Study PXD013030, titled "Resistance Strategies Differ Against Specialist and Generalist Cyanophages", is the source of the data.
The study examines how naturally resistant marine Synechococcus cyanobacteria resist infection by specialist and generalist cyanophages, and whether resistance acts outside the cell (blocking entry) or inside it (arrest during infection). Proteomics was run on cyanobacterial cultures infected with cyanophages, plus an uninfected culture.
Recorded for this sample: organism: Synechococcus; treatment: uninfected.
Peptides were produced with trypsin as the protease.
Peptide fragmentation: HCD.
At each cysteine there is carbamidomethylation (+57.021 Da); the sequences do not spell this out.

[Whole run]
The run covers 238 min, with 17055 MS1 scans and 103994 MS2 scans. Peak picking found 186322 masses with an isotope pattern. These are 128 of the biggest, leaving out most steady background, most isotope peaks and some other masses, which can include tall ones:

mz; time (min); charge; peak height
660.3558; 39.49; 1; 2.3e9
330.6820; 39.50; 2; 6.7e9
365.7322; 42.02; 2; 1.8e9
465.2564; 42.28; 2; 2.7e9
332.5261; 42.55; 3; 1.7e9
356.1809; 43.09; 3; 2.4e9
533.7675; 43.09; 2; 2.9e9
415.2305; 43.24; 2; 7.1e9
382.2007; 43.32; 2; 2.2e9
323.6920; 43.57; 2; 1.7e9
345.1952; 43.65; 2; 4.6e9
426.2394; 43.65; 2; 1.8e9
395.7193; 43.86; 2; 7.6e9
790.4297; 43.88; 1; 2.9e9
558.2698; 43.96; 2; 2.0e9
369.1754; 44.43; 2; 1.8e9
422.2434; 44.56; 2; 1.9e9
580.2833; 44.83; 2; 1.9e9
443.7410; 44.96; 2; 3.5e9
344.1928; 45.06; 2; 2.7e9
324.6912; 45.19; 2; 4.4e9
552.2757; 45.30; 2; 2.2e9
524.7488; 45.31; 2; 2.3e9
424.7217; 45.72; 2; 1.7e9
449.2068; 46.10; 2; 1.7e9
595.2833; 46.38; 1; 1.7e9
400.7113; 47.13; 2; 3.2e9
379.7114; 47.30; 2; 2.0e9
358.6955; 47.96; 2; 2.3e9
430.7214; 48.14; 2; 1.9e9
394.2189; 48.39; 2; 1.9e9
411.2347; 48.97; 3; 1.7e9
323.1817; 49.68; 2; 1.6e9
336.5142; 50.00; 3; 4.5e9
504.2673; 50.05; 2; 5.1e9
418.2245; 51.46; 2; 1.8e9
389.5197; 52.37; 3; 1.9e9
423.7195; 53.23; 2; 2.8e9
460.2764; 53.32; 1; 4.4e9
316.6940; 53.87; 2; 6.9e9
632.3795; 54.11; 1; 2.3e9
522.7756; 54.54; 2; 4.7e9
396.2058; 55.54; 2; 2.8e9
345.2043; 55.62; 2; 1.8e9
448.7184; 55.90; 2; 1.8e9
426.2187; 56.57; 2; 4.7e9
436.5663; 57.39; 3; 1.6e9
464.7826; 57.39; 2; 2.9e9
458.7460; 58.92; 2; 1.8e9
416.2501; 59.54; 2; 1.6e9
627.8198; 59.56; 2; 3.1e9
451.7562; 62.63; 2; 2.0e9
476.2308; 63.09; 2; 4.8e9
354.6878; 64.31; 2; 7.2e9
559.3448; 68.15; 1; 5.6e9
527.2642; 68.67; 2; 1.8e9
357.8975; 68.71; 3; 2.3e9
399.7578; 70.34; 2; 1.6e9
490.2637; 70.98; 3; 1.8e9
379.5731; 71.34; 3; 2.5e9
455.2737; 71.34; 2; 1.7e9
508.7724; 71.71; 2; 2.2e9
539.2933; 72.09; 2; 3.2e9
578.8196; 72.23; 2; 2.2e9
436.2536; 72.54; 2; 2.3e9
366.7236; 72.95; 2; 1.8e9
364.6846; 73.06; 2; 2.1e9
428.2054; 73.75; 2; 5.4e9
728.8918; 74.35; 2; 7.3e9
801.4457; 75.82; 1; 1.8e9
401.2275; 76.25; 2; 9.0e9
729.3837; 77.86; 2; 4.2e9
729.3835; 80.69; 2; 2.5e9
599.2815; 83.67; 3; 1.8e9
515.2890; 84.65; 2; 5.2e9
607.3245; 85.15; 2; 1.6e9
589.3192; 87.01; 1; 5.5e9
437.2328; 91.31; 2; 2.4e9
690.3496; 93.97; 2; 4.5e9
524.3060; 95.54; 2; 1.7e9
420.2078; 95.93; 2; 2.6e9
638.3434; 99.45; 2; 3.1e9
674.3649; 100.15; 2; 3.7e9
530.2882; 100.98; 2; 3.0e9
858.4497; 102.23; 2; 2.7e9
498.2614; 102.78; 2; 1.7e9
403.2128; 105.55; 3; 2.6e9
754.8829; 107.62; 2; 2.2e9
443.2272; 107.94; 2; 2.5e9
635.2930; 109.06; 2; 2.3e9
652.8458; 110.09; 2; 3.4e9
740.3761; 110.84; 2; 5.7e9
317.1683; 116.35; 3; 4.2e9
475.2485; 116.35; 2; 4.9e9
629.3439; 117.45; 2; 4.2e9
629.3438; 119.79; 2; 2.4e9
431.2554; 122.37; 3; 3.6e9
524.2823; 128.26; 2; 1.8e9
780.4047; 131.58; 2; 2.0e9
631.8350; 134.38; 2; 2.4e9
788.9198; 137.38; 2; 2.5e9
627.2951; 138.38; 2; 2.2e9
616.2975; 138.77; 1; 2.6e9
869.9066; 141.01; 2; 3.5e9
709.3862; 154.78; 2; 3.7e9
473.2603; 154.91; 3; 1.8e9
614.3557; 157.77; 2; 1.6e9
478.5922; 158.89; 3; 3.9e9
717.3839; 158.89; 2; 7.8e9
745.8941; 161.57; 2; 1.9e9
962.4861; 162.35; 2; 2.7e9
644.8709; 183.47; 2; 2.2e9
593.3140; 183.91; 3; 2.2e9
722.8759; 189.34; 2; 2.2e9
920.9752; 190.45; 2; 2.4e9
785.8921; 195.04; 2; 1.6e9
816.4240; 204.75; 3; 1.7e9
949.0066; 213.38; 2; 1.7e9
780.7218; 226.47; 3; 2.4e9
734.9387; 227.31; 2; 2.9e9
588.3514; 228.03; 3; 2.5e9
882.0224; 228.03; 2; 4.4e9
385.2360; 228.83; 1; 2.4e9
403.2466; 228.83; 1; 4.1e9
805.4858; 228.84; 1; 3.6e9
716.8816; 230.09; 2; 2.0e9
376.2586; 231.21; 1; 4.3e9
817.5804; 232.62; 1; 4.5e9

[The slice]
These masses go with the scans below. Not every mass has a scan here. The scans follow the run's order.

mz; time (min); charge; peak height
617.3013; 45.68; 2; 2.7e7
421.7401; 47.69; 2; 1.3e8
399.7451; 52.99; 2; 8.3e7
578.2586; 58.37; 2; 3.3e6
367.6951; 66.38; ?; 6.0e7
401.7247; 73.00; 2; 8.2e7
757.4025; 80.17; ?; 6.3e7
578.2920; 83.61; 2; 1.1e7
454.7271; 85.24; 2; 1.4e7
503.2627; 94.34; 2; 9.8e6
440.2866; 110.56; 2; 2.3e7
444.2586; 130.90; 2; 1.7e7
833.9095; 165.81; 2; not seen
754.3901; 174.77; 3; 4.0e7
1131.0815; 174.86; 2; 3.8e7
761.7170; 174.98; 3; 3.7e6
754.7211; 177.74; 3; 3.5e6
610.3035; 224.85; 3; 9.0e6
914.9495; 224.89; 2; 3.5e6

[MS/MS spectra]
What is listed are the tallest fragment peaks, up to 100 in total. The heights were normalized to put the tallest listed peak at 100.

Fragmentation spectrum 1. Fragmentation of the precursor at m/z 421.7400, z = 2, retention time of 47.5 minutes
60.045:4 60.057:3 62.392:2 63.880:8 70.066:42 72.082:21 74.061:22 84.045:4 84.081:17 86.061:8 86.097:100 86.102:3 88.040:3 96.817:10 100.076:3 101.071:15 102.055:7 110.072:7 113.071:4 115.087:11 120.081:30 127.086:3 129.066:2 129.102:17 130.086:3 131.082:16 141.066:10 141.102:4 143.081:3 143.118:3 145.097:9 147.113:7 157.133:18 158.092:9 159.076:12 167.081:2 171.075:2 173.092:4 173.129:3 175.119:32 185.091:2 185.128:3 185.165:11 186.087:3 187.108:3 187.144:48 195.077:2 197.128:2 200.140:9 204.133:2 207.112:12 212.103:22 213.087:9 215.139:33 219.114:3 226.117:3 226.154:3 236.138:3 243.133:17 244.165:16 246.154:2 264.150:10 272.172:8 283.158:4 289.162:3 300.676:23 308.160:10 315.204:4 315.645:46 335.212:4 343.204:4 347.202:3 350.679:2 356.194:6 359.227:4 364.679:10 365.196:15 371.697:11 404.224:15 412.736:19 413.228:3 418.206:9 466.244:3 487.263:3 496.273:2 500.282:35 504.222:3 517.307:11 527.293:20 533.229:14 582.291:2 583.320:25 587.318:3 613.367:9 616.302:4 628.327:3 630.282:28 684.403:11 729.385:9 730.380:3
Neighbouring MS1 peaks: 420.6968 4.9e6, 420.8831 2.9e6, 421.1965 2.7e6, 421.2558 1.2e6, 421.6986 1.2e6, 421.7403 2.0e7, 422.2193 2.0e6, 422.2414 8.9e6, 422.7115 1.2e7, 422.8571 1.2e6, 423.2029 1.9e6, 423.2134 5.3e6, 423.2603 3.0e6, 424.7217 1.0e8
Interpreted peaks:
175.12: y1 +R
500.28: y4 +PVE
613.37: y5 +I
343.20: b3 +QTI
158.09: y1-NH3
212.10: b2-H2O
213.09: b2-NH3
101.07: a1
315.20: a3
412.74: precursor-H2O++
413.23: precursor-NH3++
70.07: immonium P
72.08: immonium V
74.06: immonium T
84.05: immonium E-H2O
86.10: immonium L/I
102.06: immonium E
Best match: QTIPVER - 0.65

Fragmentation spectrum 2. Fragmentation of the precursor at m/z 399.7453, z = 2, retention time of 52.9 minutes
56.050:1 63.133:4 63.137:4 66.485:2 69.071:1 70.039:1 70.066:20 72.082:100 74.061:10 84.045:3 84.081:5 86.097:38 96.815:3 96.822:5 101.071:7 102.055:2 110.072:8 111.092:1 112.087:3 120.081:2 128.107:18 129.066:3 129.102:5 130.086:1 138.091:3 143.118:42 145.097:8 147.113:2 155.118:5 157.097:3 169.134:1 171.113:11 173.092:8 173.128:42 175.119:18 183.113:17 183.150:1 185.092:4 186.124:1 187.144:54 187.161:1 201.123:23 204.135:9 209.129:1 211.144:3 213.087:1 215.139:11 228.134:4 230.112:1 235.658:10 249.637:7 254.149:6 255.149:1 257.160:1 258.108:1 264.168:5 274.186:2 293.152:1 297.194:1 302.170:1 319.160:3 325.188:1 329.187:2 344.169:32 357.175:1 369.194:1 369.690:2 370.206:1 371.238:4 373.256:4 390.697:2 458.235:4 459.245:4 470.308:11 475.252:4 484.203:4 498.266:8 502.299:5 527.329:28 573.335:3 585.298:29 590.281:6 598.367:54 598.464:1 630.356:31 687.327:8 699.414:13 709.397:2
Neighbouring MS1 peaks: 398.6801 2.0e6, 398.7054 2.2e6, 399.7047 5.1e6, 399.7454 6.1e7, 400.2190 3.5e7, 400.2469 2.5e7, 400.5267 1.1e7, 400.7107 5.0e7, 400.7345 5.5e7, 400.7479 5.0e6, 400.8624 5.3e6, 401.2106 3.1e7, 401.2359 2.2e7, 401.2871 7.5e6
Interpreted peaks:
175.12: y1 +R
274.19: y2 +V
598.37: y5 +LPN
201.12: b2 +SL
257.16: y2-NH3
183.11: b2-H2O
173.13: a2
325.19: internal LPN
70.07: immonium P
72.08: immonium V
86.10: immonium L/I
112.09: immonium R-NH3
Best match: SLLPNVR - 0.45
Apparently also in the isolation window: IPDGVDGK (2+), giving y1 147.11, y2 204.14, b2 211.14, y3 319.16, y5 475.25, y6 590.28, y7 687.33

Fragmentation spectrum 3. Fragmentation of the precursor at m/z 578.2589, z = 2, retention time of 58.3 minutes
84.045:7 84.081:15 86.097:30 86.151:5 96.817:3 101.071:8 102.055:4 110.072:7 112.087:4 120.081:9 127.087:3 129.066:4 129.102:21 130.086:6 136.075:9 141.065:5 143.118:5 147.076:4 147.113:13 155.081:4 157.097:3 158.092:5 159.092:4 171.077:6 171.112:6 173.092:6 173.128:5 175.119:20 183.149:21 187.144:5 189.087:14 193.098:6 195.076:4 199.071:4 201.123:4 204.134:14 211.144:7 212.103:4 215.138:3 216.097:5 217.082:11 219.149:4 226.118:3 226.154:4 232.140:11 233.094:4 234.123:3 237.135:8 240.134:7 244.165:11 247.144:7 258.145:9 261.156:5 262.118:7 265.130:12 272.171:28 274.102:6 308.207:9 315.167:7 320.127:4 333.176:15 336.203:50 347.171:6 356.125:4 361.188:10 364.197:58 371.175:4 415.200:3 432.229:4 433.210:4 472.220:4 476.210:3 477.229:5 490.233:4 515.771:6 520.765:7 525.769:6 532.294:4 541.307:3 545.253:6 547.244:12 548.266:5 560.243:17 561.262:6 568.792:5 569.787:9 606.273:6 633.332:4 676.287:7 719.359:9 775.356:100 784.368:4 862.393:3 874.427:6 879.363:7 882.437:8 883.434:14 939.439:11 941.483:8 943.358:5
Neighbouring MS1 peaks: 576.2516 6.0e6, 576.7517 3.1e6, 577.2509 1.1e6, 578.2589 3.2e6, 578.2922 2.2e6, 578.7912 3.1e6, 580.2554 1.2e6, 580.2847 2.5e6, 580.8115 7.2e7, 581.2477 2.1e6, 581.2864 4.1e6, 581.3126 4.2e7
Interpreted peaks:
147.11: y1 +K
477.23: y4 +NES
606.27: y5 +E
719.36: y6 +L
939.44: y8 +GY
217.08: b2 +SE
274.10: b3 +G
129.10: y1-H2O
130.09: y1-NH3
199.07: b2-H2O
189.09: a2
84.05: immonium E-H2O
84.08: immonium K-NH3
86.10: immonium L/I
102.06: immonium E
136.08: immonium Y
Best match: SEGYLENESK - 0.80

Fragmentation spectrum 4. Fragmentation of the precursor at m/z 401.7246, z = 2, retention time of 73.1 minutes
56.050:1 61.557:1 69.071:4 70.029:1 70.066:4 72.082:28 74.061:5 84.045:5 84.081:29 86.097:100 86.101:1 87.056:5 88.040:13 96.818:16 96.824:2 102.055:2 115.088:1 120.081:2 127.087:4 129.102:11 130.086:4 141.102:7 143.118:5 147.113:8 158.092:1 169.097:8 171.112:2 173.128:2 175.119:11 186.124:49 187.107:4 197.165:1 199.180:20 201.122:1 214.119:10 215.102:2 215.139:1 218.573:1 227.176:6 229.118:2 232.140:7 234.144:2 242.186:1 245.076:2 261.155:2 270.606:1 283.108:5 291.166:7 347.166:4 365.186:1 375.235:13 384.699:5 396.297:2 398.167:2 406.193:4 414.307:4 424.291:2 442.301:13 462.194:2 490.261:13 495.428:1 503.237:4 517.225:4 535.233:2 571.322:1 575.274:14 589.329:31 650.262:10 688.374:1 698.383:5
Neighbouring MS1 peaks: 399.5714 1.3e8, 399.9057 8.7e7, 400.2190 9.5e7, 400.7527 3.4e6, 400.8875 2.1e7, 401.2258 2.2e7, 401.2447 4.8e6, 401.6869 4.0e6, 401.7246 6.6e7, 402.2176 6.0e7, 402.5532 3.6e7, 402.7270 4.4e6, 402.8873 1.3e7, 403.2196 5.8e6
Interpreted peaks:
175.12: y1 +R
375.24: y3 +SL
490.26: y4 +D
589.33: y5 +V
214.12: b2 +NV
158.09: y1-NH3
571.32: y5-H2O
87.06: a1
186.12: a2
173.13: internal SL-CO
187.11: internal VD-CO
201.12: internal SL
215.10: internal VD
72.08: immonium V
86.10: immonium L/I
88.04: immonium D
Best match: NVVDSLR - 0.40

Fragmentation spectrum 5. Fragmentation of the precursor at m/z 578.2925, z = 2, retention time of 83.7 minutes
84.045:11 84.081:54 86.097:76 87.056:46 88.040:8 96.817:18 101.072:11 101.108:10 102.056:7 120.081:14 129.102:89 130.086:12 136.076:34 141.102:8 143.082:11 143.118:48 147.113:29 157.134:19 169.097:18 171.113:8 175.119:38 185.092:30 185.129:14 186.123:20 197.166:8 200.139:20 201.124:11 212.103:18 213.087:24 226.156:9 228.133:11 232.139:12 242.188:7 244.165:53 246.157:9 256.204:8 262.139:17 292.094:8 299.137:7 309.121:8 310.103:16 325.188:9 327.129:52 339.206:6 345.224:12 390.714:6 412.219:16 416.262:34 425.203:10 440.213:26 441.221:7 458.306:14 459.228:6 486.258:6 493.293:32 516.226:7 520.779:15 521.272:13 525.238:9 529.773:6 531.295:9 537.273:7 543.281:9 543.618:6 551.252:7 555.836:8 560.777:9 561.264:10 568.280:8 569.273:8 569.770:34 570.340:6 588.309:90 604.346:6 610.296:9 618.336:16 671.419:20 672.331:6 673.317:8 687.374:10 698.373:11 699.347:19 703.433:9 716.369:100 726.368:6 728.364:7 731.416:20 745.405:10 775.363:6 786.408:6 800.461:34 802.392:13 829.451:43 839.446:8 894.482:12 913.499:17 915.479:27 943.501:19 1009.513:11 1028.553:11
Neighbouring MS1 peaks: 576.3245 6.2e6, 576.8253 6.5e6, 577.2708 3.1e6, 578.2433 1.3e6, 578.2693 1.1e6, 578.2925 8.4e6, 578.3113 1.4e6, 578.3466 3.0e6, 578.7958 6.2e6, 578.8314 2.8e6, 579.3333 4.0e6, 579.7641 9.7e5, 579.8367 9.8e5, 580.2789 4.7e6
Interpreted peaks:
175.12: y1 +R
246.16: y2 +A
416.26: y4 +GL
531.30: y5 +D
588.31: y6 +G
716.37: y7 +Q
829.45: y8 +L
943.50: y9 +N
520.78: y10++ +P
213.09: b2 +DP
327.13: b3 +N
440.21: b4 +L
568.28: b5 +Q
699.35: y7-NH3
309.12: b3-H2O
310.10: b3-NH3
551.25: b5-NH3
88.04: a1
185.09: a2
299.14: a3
412.22: a4
569.77: precursor-NH3++
325.19: internal PNL
84.05: immonium Q-NH3
86.10: immonium L/I
87.06: immonium N
101.07: immonium Q
Best match: DPNLQGDGLAR - 0.99

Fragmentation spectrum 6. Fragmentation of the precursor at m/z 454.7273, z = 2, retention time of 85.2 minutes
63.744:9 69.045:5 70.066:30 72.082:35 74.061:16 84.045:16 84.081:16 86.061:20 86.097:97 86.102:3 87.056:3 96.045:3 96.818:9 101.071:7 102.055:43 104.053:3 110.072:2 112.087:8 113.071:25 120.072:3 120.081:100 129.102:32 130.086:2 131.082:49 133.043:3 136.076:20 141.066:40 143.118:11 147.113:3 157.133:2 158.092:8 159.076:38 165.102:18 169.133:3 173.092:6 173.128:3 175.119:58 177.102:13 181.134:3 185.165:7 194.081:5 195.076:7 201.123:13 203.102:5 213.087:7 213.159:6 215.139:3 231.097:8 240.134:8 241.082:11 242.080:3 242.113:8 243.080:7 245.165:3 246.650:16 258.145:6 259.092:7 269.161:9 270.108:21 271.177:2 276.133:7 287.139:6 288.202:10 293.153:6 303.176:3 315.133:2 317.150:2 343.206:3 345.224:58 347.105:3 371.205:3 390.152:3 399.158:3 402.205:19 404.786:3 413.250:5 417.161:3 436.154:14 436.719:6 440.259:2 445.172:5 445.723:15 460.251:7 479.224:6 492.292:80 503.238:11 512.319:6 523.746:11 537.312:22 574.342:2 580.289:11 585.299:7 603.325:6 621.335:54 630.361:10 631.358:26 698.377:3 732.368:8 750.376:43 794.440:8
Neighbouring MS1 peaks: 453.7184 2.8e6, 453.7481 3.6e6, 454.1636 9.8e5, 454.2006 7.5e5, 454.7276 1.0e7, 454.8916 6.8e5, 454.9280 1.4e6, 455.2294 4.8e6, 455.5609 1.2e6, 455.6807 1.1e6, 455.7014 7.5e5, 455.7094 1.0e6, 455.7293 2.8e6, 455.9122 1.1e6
Interpreted peaks:
175.12: y1 +R
288.20: y2 +I
345.22: y3 +G
492.29: y4 +F
246.65: y4++
621.34: y5 +E
750.38: y6 +E
159.08: b2 +GT
417.16: b4 +EE
158.09: y1-NH3
271.18: y2-NH3
603.33: y5-H2O
732.37: y6-H2O
141.07: b2-H2O
270.11: b3-H2O
131.08: a2
445.72: precursor-H2O++
203.10: internal TE-CO
213.09: internal TE-H2O
231.10: internal TE
241.08: internal EE-H2O
259.09: internal EE
74.06: immonium T
84.05: immonium E-H2O
86.10: immonium L/I
102.06: immonium E
112.09: immonium R-NH3
120.08: immonium F
Best match: GTEEFGIR - 0.99

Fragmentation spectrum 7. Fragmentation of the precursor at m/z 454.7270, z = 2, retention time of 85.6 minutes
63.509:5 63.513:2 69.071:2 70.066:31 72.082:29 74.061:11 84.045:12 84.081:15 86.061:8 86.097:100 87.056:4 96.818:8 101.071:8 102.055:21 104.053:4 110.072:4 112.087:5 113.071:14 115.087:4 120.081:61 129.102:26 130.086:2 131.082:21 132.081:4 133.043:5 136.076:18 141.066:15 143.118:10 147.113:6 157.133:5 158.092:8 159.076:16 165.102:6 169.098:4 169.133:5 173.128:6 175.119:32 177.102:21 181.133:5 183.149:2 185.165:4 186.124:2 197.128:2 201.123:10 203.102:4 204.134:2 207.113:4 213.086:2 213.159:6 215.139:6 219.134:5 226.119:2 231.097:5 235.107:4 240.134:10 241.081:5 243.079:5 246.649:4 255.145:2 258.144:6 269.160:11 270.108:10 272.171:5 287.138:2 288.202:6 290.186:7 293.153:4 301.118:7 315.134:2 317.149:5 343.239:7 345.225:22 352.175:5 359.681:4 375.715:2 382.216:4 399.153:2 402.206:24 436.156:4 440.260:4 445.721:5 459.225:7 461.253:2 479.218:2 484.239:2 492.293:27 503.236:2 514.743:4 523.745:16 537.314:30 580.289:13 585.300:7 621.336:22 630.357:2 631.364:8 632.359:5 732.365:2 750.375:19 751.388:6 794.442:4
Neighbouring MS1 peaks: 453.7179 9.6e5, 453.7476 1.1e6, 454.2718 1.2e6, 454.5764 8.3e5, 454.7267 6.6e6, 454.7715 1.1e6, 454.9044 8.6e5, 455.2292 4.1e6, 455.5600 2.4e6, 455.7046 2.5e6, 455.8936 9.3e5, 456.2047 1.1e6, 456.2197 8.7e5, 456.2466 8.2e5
The same precursor as scan 6 and at about the same time. The peaks in common include that scan's b2, y1, y2, y3, y4, y4++, y5 and y6.
Interpreted peaks:
175.12: y1 +R
288.20: y2 +I
345.23: y3 +G
492.29: y4 +F
246.65: y4++
621.34: y5 +E
750.38: y6 +E
159.08: b2 +GT
158.09: y1-NH3
732.37: y6-H2O
141.07: b2-H2O
270.11: b3-H2O
399.15: b4-H2O
131.08: a2
445.72: precursor-H2O++
74.06: immonium T
84.05: immonium E-H2O
86.10: immonium L/I
102.06: immonium E
112.09: immonium R-NH3
120.08: immonium F
Best match: GTEEFGIR - 0.99

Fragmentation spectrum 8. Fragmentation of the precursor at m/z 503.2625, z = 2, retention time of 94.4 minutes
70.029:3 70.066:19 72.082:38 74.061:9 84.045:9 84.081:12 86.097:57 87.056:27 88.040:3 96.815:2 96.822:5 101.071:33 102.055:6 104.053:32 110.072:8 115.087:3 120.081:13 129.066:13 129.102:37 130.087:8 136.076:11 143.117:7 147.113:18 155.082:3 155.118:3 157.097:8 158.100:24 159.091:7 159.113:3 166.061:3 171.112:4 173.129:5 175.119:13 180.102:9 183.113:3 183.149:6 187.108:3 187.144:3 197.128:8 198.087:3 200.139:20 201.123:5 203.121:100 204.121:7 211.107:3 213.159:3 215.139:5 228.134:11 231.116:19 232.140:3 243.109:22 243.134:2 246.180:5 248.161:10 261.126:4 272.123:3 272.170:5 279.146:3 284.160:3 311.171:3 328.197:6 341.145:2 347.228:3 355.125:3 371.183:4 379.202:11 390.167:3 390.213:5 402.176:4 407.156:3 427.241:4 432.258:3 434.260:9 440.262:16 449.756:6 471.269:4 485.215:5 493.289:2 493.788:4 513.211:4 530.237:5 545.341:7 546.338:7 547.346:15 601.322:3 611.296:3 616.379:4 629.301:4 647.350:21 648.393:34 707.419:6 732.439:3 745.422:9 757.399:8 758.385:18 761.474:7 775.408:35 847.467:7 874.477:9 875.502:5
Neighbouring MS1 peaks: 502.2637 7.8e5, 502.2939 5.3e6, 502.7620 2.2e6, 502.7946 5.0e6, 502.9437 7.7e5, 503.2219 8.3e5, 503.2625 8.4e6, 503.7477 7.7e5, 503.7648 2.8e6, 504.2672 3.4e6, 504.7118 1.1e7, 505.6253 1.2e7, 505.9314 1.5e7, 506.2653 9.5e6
Interpreted peaks:
147.11: y1 +K
246.18: y2 +V
432.26: y3 +W
647.35: y5 +TN
775.41: y6 +Q
874.48: y7 +V
231.12: b2 +MV
129.10: y1-H2O
130.09: y1-NH3
757.40: y6-H2O
758.39: y6-NH3
379.20: y6-H2O++
203.12: a2
402.18: internal TNW
530.24: internal QTNW
72.08: immonium V
74.06: immonium T
84.05: immonium Q-NH3
84.08: immonium K-NH3
87.06: immonium N
101.07: immonium Q
104.05: immonium M
159.09: immonium W
Best match: MVQTNWVK - 0.99

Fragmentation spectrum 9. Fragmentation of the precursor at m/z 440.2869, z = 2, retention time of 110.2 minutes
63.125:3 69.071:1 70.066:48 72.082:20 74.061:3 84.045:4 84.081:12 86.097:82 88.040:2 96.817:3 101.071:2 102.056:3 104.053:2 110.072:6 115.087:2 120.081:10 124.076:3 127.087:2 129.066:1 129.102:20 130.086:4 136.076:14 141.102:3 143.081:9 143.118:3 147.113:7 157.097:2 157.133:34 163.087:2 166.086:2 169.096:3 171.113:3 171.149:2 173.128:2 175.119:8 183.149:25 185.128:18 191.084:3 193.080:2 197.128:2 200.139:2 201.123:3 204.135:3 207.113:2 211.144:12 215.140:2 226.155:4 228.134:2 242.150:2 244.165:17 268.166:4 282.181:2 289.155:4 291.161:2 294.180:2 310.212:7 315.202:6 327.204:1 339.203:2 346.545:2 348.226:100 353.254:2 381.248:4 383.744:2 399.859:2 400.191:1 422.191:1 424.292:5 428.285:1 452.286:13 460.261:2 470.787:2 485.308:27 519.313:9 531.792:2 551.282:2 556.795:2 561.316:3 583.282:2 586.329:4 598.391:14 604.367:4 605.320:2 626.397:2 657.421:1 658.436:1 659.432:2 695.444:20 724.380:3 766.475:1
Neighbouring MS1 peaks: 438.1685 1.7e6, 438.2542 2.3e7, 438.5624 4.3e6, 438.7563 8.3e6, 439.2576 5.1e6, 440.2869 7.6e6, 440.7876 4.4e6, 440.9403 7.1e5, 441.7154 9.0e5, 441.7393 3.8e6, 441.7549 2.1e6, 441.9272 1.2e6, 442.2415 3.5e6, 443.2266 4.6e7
Interpreted peaks:
147.11: y1 +K
244.17: y2 +P
315.20: y3 +A
428.29: y4 +L
485.31: y5 +G
598.39: y6 +L
695.44: y7 +P
348.23: y7++
766.48: y8 +A
383.74: y8++
185.13: b2 +LA
282.18: b3 +P
452.29: b5 +LG
129.10: y1-H2O
130.09: y1-NH3
226.16: y2-H2O
157.13: a2
424.29: a5
141.10: internal AP-CO
143.12: internal LG-CO
169.10: internal AP
171.11: internal LG
183.15: internal PL-CO
211.14: internal PL
242.15: internal GLA
268.17: internal PLG
339.20: internal APLG
381.25: internal PLGL
70.07: immonium P
84.08: immonium K-NH3
86.10: immonium L/I
Best match: LAPLGLAPK - 0.99

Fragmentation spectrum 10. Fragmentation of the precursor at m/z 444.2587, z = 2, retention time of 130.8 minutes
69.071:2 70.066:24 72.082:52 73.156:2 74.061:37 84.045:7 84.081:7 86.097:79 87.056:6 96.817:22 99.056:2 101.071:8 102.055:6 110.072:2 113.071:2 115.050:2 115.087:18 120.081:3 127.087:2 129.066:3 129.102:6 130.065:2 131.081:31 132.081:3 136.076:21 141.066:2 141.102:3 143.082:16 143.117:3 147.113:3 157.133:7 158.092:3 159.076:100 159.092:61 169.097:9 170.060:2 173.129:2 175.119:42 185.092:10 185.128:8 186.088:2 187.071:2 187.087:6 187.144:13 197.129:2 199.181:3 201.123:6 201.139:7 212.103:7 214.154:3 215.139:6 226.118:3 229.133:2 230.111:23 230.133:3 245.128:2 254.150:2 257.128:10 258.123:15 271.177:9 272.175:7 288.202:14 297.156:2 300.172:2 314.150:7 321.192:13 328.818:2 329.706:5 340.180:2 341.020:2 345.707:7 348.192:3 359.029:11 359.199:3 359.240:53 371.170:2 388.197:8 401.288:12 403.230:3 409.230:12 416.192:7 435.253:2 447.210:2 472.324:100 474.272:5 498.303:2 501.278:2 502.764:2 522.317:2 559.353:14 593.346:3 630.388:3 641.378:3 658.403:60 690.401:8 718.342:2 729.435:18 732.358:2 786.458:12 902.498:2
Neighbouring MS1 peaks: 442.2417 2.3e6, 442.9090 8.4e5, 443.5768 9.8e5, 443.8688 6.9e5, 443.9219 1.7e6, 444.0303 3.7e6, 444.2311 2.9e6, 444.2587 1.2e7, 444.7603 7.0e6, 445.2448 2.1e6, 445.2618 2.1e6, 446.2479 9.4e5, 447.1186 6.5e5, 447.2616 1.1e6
Interpreted peaks:
175.12: y1 +R
288.20: y2 +L
359.24: y3 +A
472.32: y4 +I
658.40: y5 +W
329.71: y5++
729.44: y6 +A
786.46: y7 +G
159.08: b2 +TG
230.11: b3 +A
416.19: b4 +W
158.09: y1-NH3
271.18: y2-NH3
641.38: y5-NH3
321.19: y5-NH3++
141.07: b2-H2O
212.10: b3-H2O
74.06: a1
131.08: a2
388.20: a4
435.25: precursor-H2O++
101.07: internal GA-CO
129.07: internal GA
157.13: internal IA-CO
185.13: internal IA
258.12: internal AW
272.18: internal WI-CO
300.17: internal WI
86.10: immonium L/I
159.09: immonium W
Best match: TGAWIALR - 0.99

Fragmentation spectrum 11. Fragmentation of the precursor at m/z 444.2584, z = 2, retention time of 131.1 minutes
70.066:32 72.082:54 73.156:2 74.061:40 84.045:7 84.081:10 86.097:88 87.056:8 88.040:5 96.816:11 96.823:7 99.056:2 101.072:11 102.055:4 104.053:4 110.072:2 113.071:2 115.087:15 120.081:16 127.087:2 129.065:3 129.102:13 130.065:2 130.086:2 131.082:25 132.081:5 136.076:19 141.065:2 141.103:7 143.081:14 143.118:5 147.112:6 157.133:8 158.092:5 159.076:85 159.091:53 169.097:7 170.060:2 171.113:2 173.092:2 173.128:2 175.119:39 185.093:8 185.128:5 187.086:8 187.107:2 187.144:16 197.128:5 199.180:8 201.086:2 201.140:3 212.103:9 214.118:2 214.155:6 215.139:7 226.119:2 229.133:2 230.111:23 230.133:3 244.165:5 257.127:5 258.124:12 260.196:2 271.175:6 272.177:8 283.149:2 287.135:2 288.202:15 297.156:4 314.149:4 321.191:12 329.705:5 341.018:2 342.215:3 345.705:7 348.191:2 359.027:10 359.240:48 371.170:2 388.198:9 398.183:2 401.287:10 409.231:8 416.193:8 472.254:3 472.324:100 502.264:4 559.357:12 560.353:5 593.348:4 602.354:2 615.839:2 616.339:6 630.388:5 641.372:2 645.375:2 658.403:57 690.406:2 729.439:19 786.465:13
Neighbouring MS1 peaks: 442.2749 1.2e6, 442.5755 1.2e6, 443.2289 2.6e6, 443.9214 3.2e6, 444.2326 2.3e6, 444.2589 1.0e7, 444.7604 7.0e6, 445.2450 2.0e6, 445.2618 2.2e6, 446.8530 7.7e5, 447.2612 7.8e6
The same precursor as scan 10 and at about the same time. The peaks in common include scan 10's y1, y2, y3, y4, y5, y5++, y6 and y7.
Interpreted peaks:
175.12: y1 +R
288.20: y2 +L
359.24: y3 +A
472.32: y4 +I
658.40: y5 +W
329.71: y5++
729.44: y6 +A
786.47: y7 +G
159.08: b2 +TG
230.11: b3 +A
416.19: b4 +W
158.09: y1-NH3
271.18: y2-NH3
342.22: y3-NH3
641.37: y5-NH3
321.19: y5-NH3++
141.07: b2-H2O
212.10: b3-H2O
398.18: b4-H2O
74.06: a1
131.08: a2
388.20: a4
101.07: internal GA-CO
129.07: internal GA
157.13: internal IA-CO
185.13: internal IA
258.12: internal AW
86.10: immonium L/I
159.09: immonium W
Best match: TGAWIALR - 0.99

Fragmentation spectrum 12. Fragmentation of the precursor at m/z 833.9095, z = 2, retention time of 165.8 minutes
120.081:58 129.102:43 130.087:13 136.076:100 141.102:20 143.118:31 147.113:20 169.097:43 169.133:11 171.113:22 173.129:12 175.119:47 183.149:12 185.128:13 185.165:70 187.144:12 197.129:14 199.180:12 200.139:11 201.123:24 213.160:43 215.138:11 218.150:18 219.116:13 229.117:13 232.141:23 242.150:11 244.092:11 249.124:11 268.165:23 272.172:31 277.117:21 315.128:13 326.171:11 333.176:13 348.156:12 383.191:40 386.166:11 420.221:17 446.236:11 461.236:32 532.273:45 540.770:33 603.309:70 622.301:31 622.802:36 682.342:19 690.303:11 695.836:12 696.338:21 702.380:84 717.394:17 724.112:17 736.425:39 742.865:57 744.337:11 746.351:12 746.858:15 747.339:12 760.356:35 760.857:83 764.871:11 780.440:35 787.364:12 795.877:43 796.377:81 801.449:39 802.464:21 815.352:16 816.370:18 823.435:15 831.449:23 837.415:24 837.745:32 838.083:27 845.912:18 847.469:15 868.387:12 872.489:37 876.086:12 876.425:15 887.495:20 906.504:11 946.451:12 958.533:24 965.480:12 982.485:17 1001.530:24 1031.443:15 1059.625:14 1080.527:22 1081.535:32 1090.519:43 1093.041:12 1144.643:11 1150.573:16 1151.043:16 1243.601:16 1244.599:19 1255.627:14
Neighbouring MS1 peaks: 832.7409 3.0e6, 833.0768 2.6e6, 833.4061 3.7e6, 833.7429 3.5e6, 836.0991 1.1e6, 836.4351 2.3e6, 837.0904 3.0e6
Interpreted peaks:
175.12: y1 +R
717.39: y7
887.50: y9 +GI
958.53: y10 +A
1144.64: y12 +SV
219.12: a2
348.16: a3
Best match: M(ox)VEM(ox)SVAGIALEAASR - 0.45

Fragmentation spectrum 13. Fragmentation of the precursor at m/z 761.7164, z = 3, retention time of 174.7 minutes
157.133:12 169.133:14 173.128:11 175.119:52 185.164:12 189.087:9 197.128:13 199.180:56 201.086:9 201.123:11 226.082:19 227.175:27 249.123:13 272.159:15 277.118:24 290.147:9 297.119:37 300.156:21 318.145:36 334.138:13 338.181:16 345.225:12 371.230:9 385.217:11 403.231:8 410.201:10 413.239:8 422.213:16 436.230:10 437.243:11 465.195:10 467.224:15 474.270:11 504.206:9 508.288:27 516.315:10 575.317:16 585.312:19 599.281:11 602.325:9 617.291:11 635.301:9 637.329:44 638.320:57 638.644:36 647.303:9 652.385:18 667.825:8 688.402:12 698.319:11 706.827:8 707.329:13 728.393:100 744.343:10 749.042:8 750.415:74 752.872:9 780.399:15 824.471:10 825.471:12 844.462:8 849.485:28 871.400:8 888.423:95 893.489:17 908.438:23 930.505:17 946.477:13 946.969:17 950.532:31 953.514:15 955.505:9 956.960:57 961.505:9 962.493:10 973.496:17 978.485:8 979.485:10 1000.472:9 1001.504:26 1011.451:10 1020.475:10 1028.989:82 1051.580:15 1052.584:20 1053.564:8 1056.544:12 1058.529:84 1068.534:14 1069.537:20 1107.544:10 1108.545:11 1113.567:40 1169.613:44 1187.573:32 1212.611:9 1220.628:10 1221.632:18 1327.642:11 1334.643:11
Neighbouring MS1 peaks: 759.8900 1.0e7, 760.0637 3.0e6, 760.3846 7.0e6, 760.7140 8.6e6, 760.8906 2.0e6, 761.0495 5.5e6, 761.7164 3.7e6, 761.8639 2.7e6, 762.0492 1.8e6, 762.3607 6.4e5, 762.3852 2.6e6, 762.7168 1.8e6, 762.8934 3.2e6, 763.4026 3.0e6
Interpreted peaks:
175.12: y1 +R
345.23: y3 +AV
474.27: y4 +E
575.32: y5 +T
688.40: y6 +L
437.24: y8++ +GQ
930.51: y9 +G
908.44: y17++
956.96: y18++ +P
1000.47: y19++ +S
1028.99: y20++ +G
227.18: b2 +LI
371.23: b4 +GS
1020.48: y20-NH3++
199.18: a2
Best match: LIGSPPGYVGFNEGGQLTEAVR, carrying a sodium ion in place of a proton (+21.982 Da) at an undetermined site - 0.90

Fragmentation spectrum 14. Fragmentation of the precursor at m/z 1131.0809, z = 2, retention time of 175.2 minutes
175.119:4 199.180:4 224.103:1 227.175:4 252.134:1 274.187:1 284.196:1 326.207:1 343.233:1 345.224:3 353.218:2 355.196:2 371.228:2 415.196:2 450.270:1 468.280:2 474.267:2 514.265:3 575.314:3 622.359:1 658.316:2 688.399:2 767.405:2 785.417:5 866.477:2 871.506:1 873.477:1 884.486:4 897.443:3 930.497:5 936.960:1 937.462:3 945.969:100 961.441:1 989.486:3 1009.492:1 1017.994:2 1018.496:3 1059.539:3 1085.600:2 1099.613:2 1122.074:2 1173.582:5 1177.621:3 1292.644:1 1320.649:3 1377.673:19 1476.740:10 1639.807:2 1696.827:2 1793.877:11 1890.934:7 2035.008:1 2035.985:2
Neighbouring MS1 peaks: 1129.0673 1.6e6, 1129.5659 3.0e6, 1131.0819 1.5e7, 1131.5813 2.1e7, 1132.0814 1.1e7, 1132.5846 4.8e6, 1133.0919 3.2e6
Relative to scan 13, this peptide measures about 21.98 Da lighter. Shared peaks include that scan's b2, b4, y1, y3, y4, y5, y6 and y9. Moved by the same mass, divided by the ion's charge: that scan's y17++ to 897.44, y18++ to 945.97, y19++ to 989.49, y20++ to 1017.99.
Interpreted peaks:
175.12: y1 +R
274.19: y2 +V
345.22: y3 +A
474.27: y4 +E
575.31: y5 +T
688.40: y6 +L
873.48: y8 +GQ
930.50: y9 +G
1059.54: y10 +E
1173.58: y11 +N
1320.65: y12 +F
1377.67: y13 +G
1476.74: y14 +V
1639.81: y15 +Y
1696.83: y16 +G
1793.88: y17 +P
897.44: y17++
1890.93: y18 +P
945.97: y18++
989.49: y19++ +S
1017.99: y20++ +G
227.18: b2 +LI
284.20: b3 +G
371.23: b4 +S
468.28: b5 +P
622.36: b7 +PG
785.42: b8 +Y
884.49: b9 +V
936.96: y18-H2O++
937.46: y18-NH3++
353.22: b4-H2O
450.27: b5-H2O
767.41: b8-H2O
866.48: b9-H2O
199.18: a2
343.23: a4
1122.07: precursor-H2O++
252.13: internal PPG
355.20: internal IGSP
415.20: internal PPGY
514.27: internal PPGYV
1018.50: y20++ iso1
Best match: LIGSPPGYVGFNEGGQLTEAVR - 0.99

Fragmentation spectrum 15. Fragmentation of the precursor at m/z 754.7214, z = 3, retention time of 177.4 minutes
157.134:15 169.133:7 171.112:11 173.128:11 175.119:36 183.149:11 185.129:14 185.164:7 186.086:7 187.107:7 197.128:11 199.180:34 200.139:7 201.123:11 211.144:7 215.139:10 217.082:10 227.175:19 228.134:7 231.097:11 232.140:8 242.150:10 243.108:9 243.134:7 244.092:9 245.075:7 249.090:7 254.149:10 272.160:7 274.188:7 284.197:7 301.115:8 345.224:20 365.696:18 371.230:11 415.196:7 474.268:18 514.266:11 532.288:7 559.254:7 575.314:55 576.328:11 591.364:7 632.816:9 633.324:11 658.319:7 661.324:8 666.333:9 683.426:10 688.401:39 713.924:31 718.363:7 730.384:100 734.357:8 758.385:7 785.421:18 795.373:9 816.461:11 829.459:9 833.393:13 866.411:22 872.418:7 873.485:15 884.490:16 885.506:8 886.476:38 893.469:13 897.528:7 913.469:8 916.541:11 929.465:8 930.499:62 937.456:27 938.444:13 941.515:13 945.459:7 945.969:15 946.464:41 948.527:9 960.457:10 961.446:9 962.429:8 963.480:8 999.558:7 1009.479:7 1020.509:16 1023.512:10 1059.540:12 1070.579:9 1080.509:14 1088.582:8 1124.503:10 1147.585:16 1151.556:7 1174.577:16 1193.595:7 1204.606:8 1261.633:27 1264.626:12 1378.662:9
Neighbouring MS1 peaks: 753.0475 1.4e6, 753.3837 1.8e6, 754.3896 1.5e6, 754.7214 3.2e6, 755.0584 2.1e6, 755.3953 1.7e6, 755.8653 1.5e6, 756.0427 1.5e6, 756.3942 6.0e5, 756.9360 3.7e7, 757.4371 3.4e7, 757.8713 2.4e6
Compared with scan 14, the neutral mass is about 1.00 Da heavier. Recurring here: that scan's y2, y3, y4, y5, y6, y8, y9 and y10. Shifted by that mass, divided by the ion's charge: scan 14's y11 to 1174.58, y13 to 1378.66, y18++ to 946.46.
Interpreted peaks:
175.12: y1 +R
274.19: y2 +V
345.22: y3 +A
474.27: y4 +E
575.31: y5 +T
688.40: y6 +L
816.46: y7 +Q
873.49: y8 +G
930.50: y9 +G
1059.54: y10 +E
1174.58: y11 +N(deam)
661.32: y12++ +F
1378.66: y13 +G
946.46: y18++
227.18: b2 +LI
284.20: b3 +G
371.23: b4 +S
785.42: b8
884.49: b9 +V
941.52: b10 +G
1088.58: b11 +F
913.47: y9-NH3
937.46: y18-H2O++
1009.48: y20-H2O++
1070.58: b11-H2O
199.18: a2
243.11: internal GGQ
244.09: internal EGG
415.20: internal PPGY
514.27: internal PPGYV
Best match: LIGSPPGYVGFN(deam)EGGQLTEAVR - 0.98

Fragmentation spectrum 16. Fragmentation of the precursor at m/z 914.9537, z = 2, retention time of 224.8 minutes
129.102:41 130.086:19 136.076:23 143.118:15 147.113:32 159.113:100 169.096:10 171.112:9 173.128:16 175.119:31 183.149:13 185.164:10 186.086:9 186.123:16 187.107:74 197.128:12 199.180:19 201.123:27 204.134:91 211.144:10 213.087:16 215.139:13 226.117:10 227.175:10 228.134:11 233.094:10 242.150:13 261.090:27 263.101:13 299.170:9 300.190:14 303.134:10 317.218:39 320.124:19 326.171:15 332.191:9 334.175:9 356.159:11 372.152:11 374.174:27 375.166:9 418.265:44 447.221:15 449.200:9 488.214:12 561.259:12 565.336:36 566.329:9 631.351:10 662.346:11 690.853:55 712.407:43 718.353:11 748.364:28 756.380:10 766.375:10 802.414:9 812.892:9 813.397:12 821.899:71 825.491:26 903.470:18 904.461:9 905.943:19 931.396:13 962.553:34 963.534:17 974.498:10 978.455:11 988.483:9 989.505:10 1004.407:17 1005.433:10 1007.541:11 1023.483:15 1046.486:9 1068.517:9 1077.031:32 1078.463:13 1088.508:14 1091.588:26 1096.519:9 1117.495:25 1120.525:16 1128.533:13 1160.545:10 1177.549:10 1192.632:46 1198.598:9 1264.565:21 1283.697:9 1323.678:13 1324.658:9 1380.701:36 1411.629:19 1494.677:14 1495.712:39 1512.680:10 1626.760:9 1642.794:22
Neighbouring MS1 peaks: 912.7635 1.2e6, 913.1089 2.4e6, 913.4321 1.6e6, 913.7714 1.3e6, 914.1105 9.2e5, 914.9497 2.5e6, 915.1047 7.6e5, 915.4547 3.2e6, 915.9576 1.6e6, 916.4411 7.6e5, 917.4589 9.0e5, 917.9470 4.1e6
Interpreted peaks:
147.11: y1 +K
204.13: y2 +G
317.22: y3 +L
418.27: y4 +T
565.34: y5 +F
712.41: y6 +F
825.49: y7 +L
962.55: y8 +H
1091.59: y9 +E
1192.63: y10 +T
1323.68: y11 +M
662.35: y11++
1380.70: y12 +G
690.85: y12++
1495.71: y13 +D
748.36: y13++
1642.79: y14 +F
821.90: y14++
187.11: b2 +SV
334.18: b3 +F
449.20: b4 +D
1004.41: b9
1117.50: b10 +L
1264.57: b11 +F
1411.63: b12 +F
1512.68: b13 +T
813.40: b14++ +L
129.10: y1-H2O
130.09: y1-NH3
186.12: y2-H2O
300.19: y3-NH3
812.89: y14-H2O++
169.10: b2-H2O
488.21: b5-H2O
1494.68: b13-H2O
159.11: a2
905.94: precursor-H2O++
143.12: internal LG-CO
171.11: internal LG
197.13: internal TL-H2O
215.14: internal TL
233.09: internal MT
263.10: internal FD
320.12: internal FDG
Best match: SVFDGMTEHLFFTLGK - 0.99

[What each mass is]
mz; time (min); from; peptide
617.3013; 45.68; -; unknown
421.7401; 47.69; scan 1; QTIPVER (uncertain)
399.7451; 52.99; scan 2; SLLPNVR (only a guess)
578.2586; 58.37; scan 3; SEGYLENESK (uncertain)
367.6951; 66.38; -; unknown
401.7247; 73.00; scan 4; NVVDSLR (only a guess)
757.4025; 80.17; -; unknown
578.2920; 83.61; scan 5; DPNLQGDGLAR
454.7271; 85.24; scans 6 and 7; GTEEFGIR
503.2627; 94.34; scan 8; MVQTNWVK
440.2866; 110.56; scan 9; LAPLGLAPK
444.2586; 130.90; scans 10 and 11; TGAWIALR
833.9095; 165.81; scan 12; M(ox)VEM(ox)SVAGIALEAASR (only a guess)
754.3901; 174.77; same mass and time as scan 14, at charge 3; LIGSPPGYVGFNEGGQLTEAVR
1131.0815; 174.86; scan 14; LIGSPPGYVGFNEGGQLTEAVR
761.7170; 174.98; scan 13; LIGSPPGYVGFNEGGQLTEAVR with a sodium ion in place of a proton (+21.982 Da); the site is not settled
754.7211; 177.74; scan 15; LIGSPPGYVGFN(deam)EGGQLTEAVR
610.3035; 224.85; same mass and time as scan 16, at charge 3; SVFDGMTEHLFFTLGK
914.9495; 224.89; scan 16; SVFDGMTEHLFFTLGK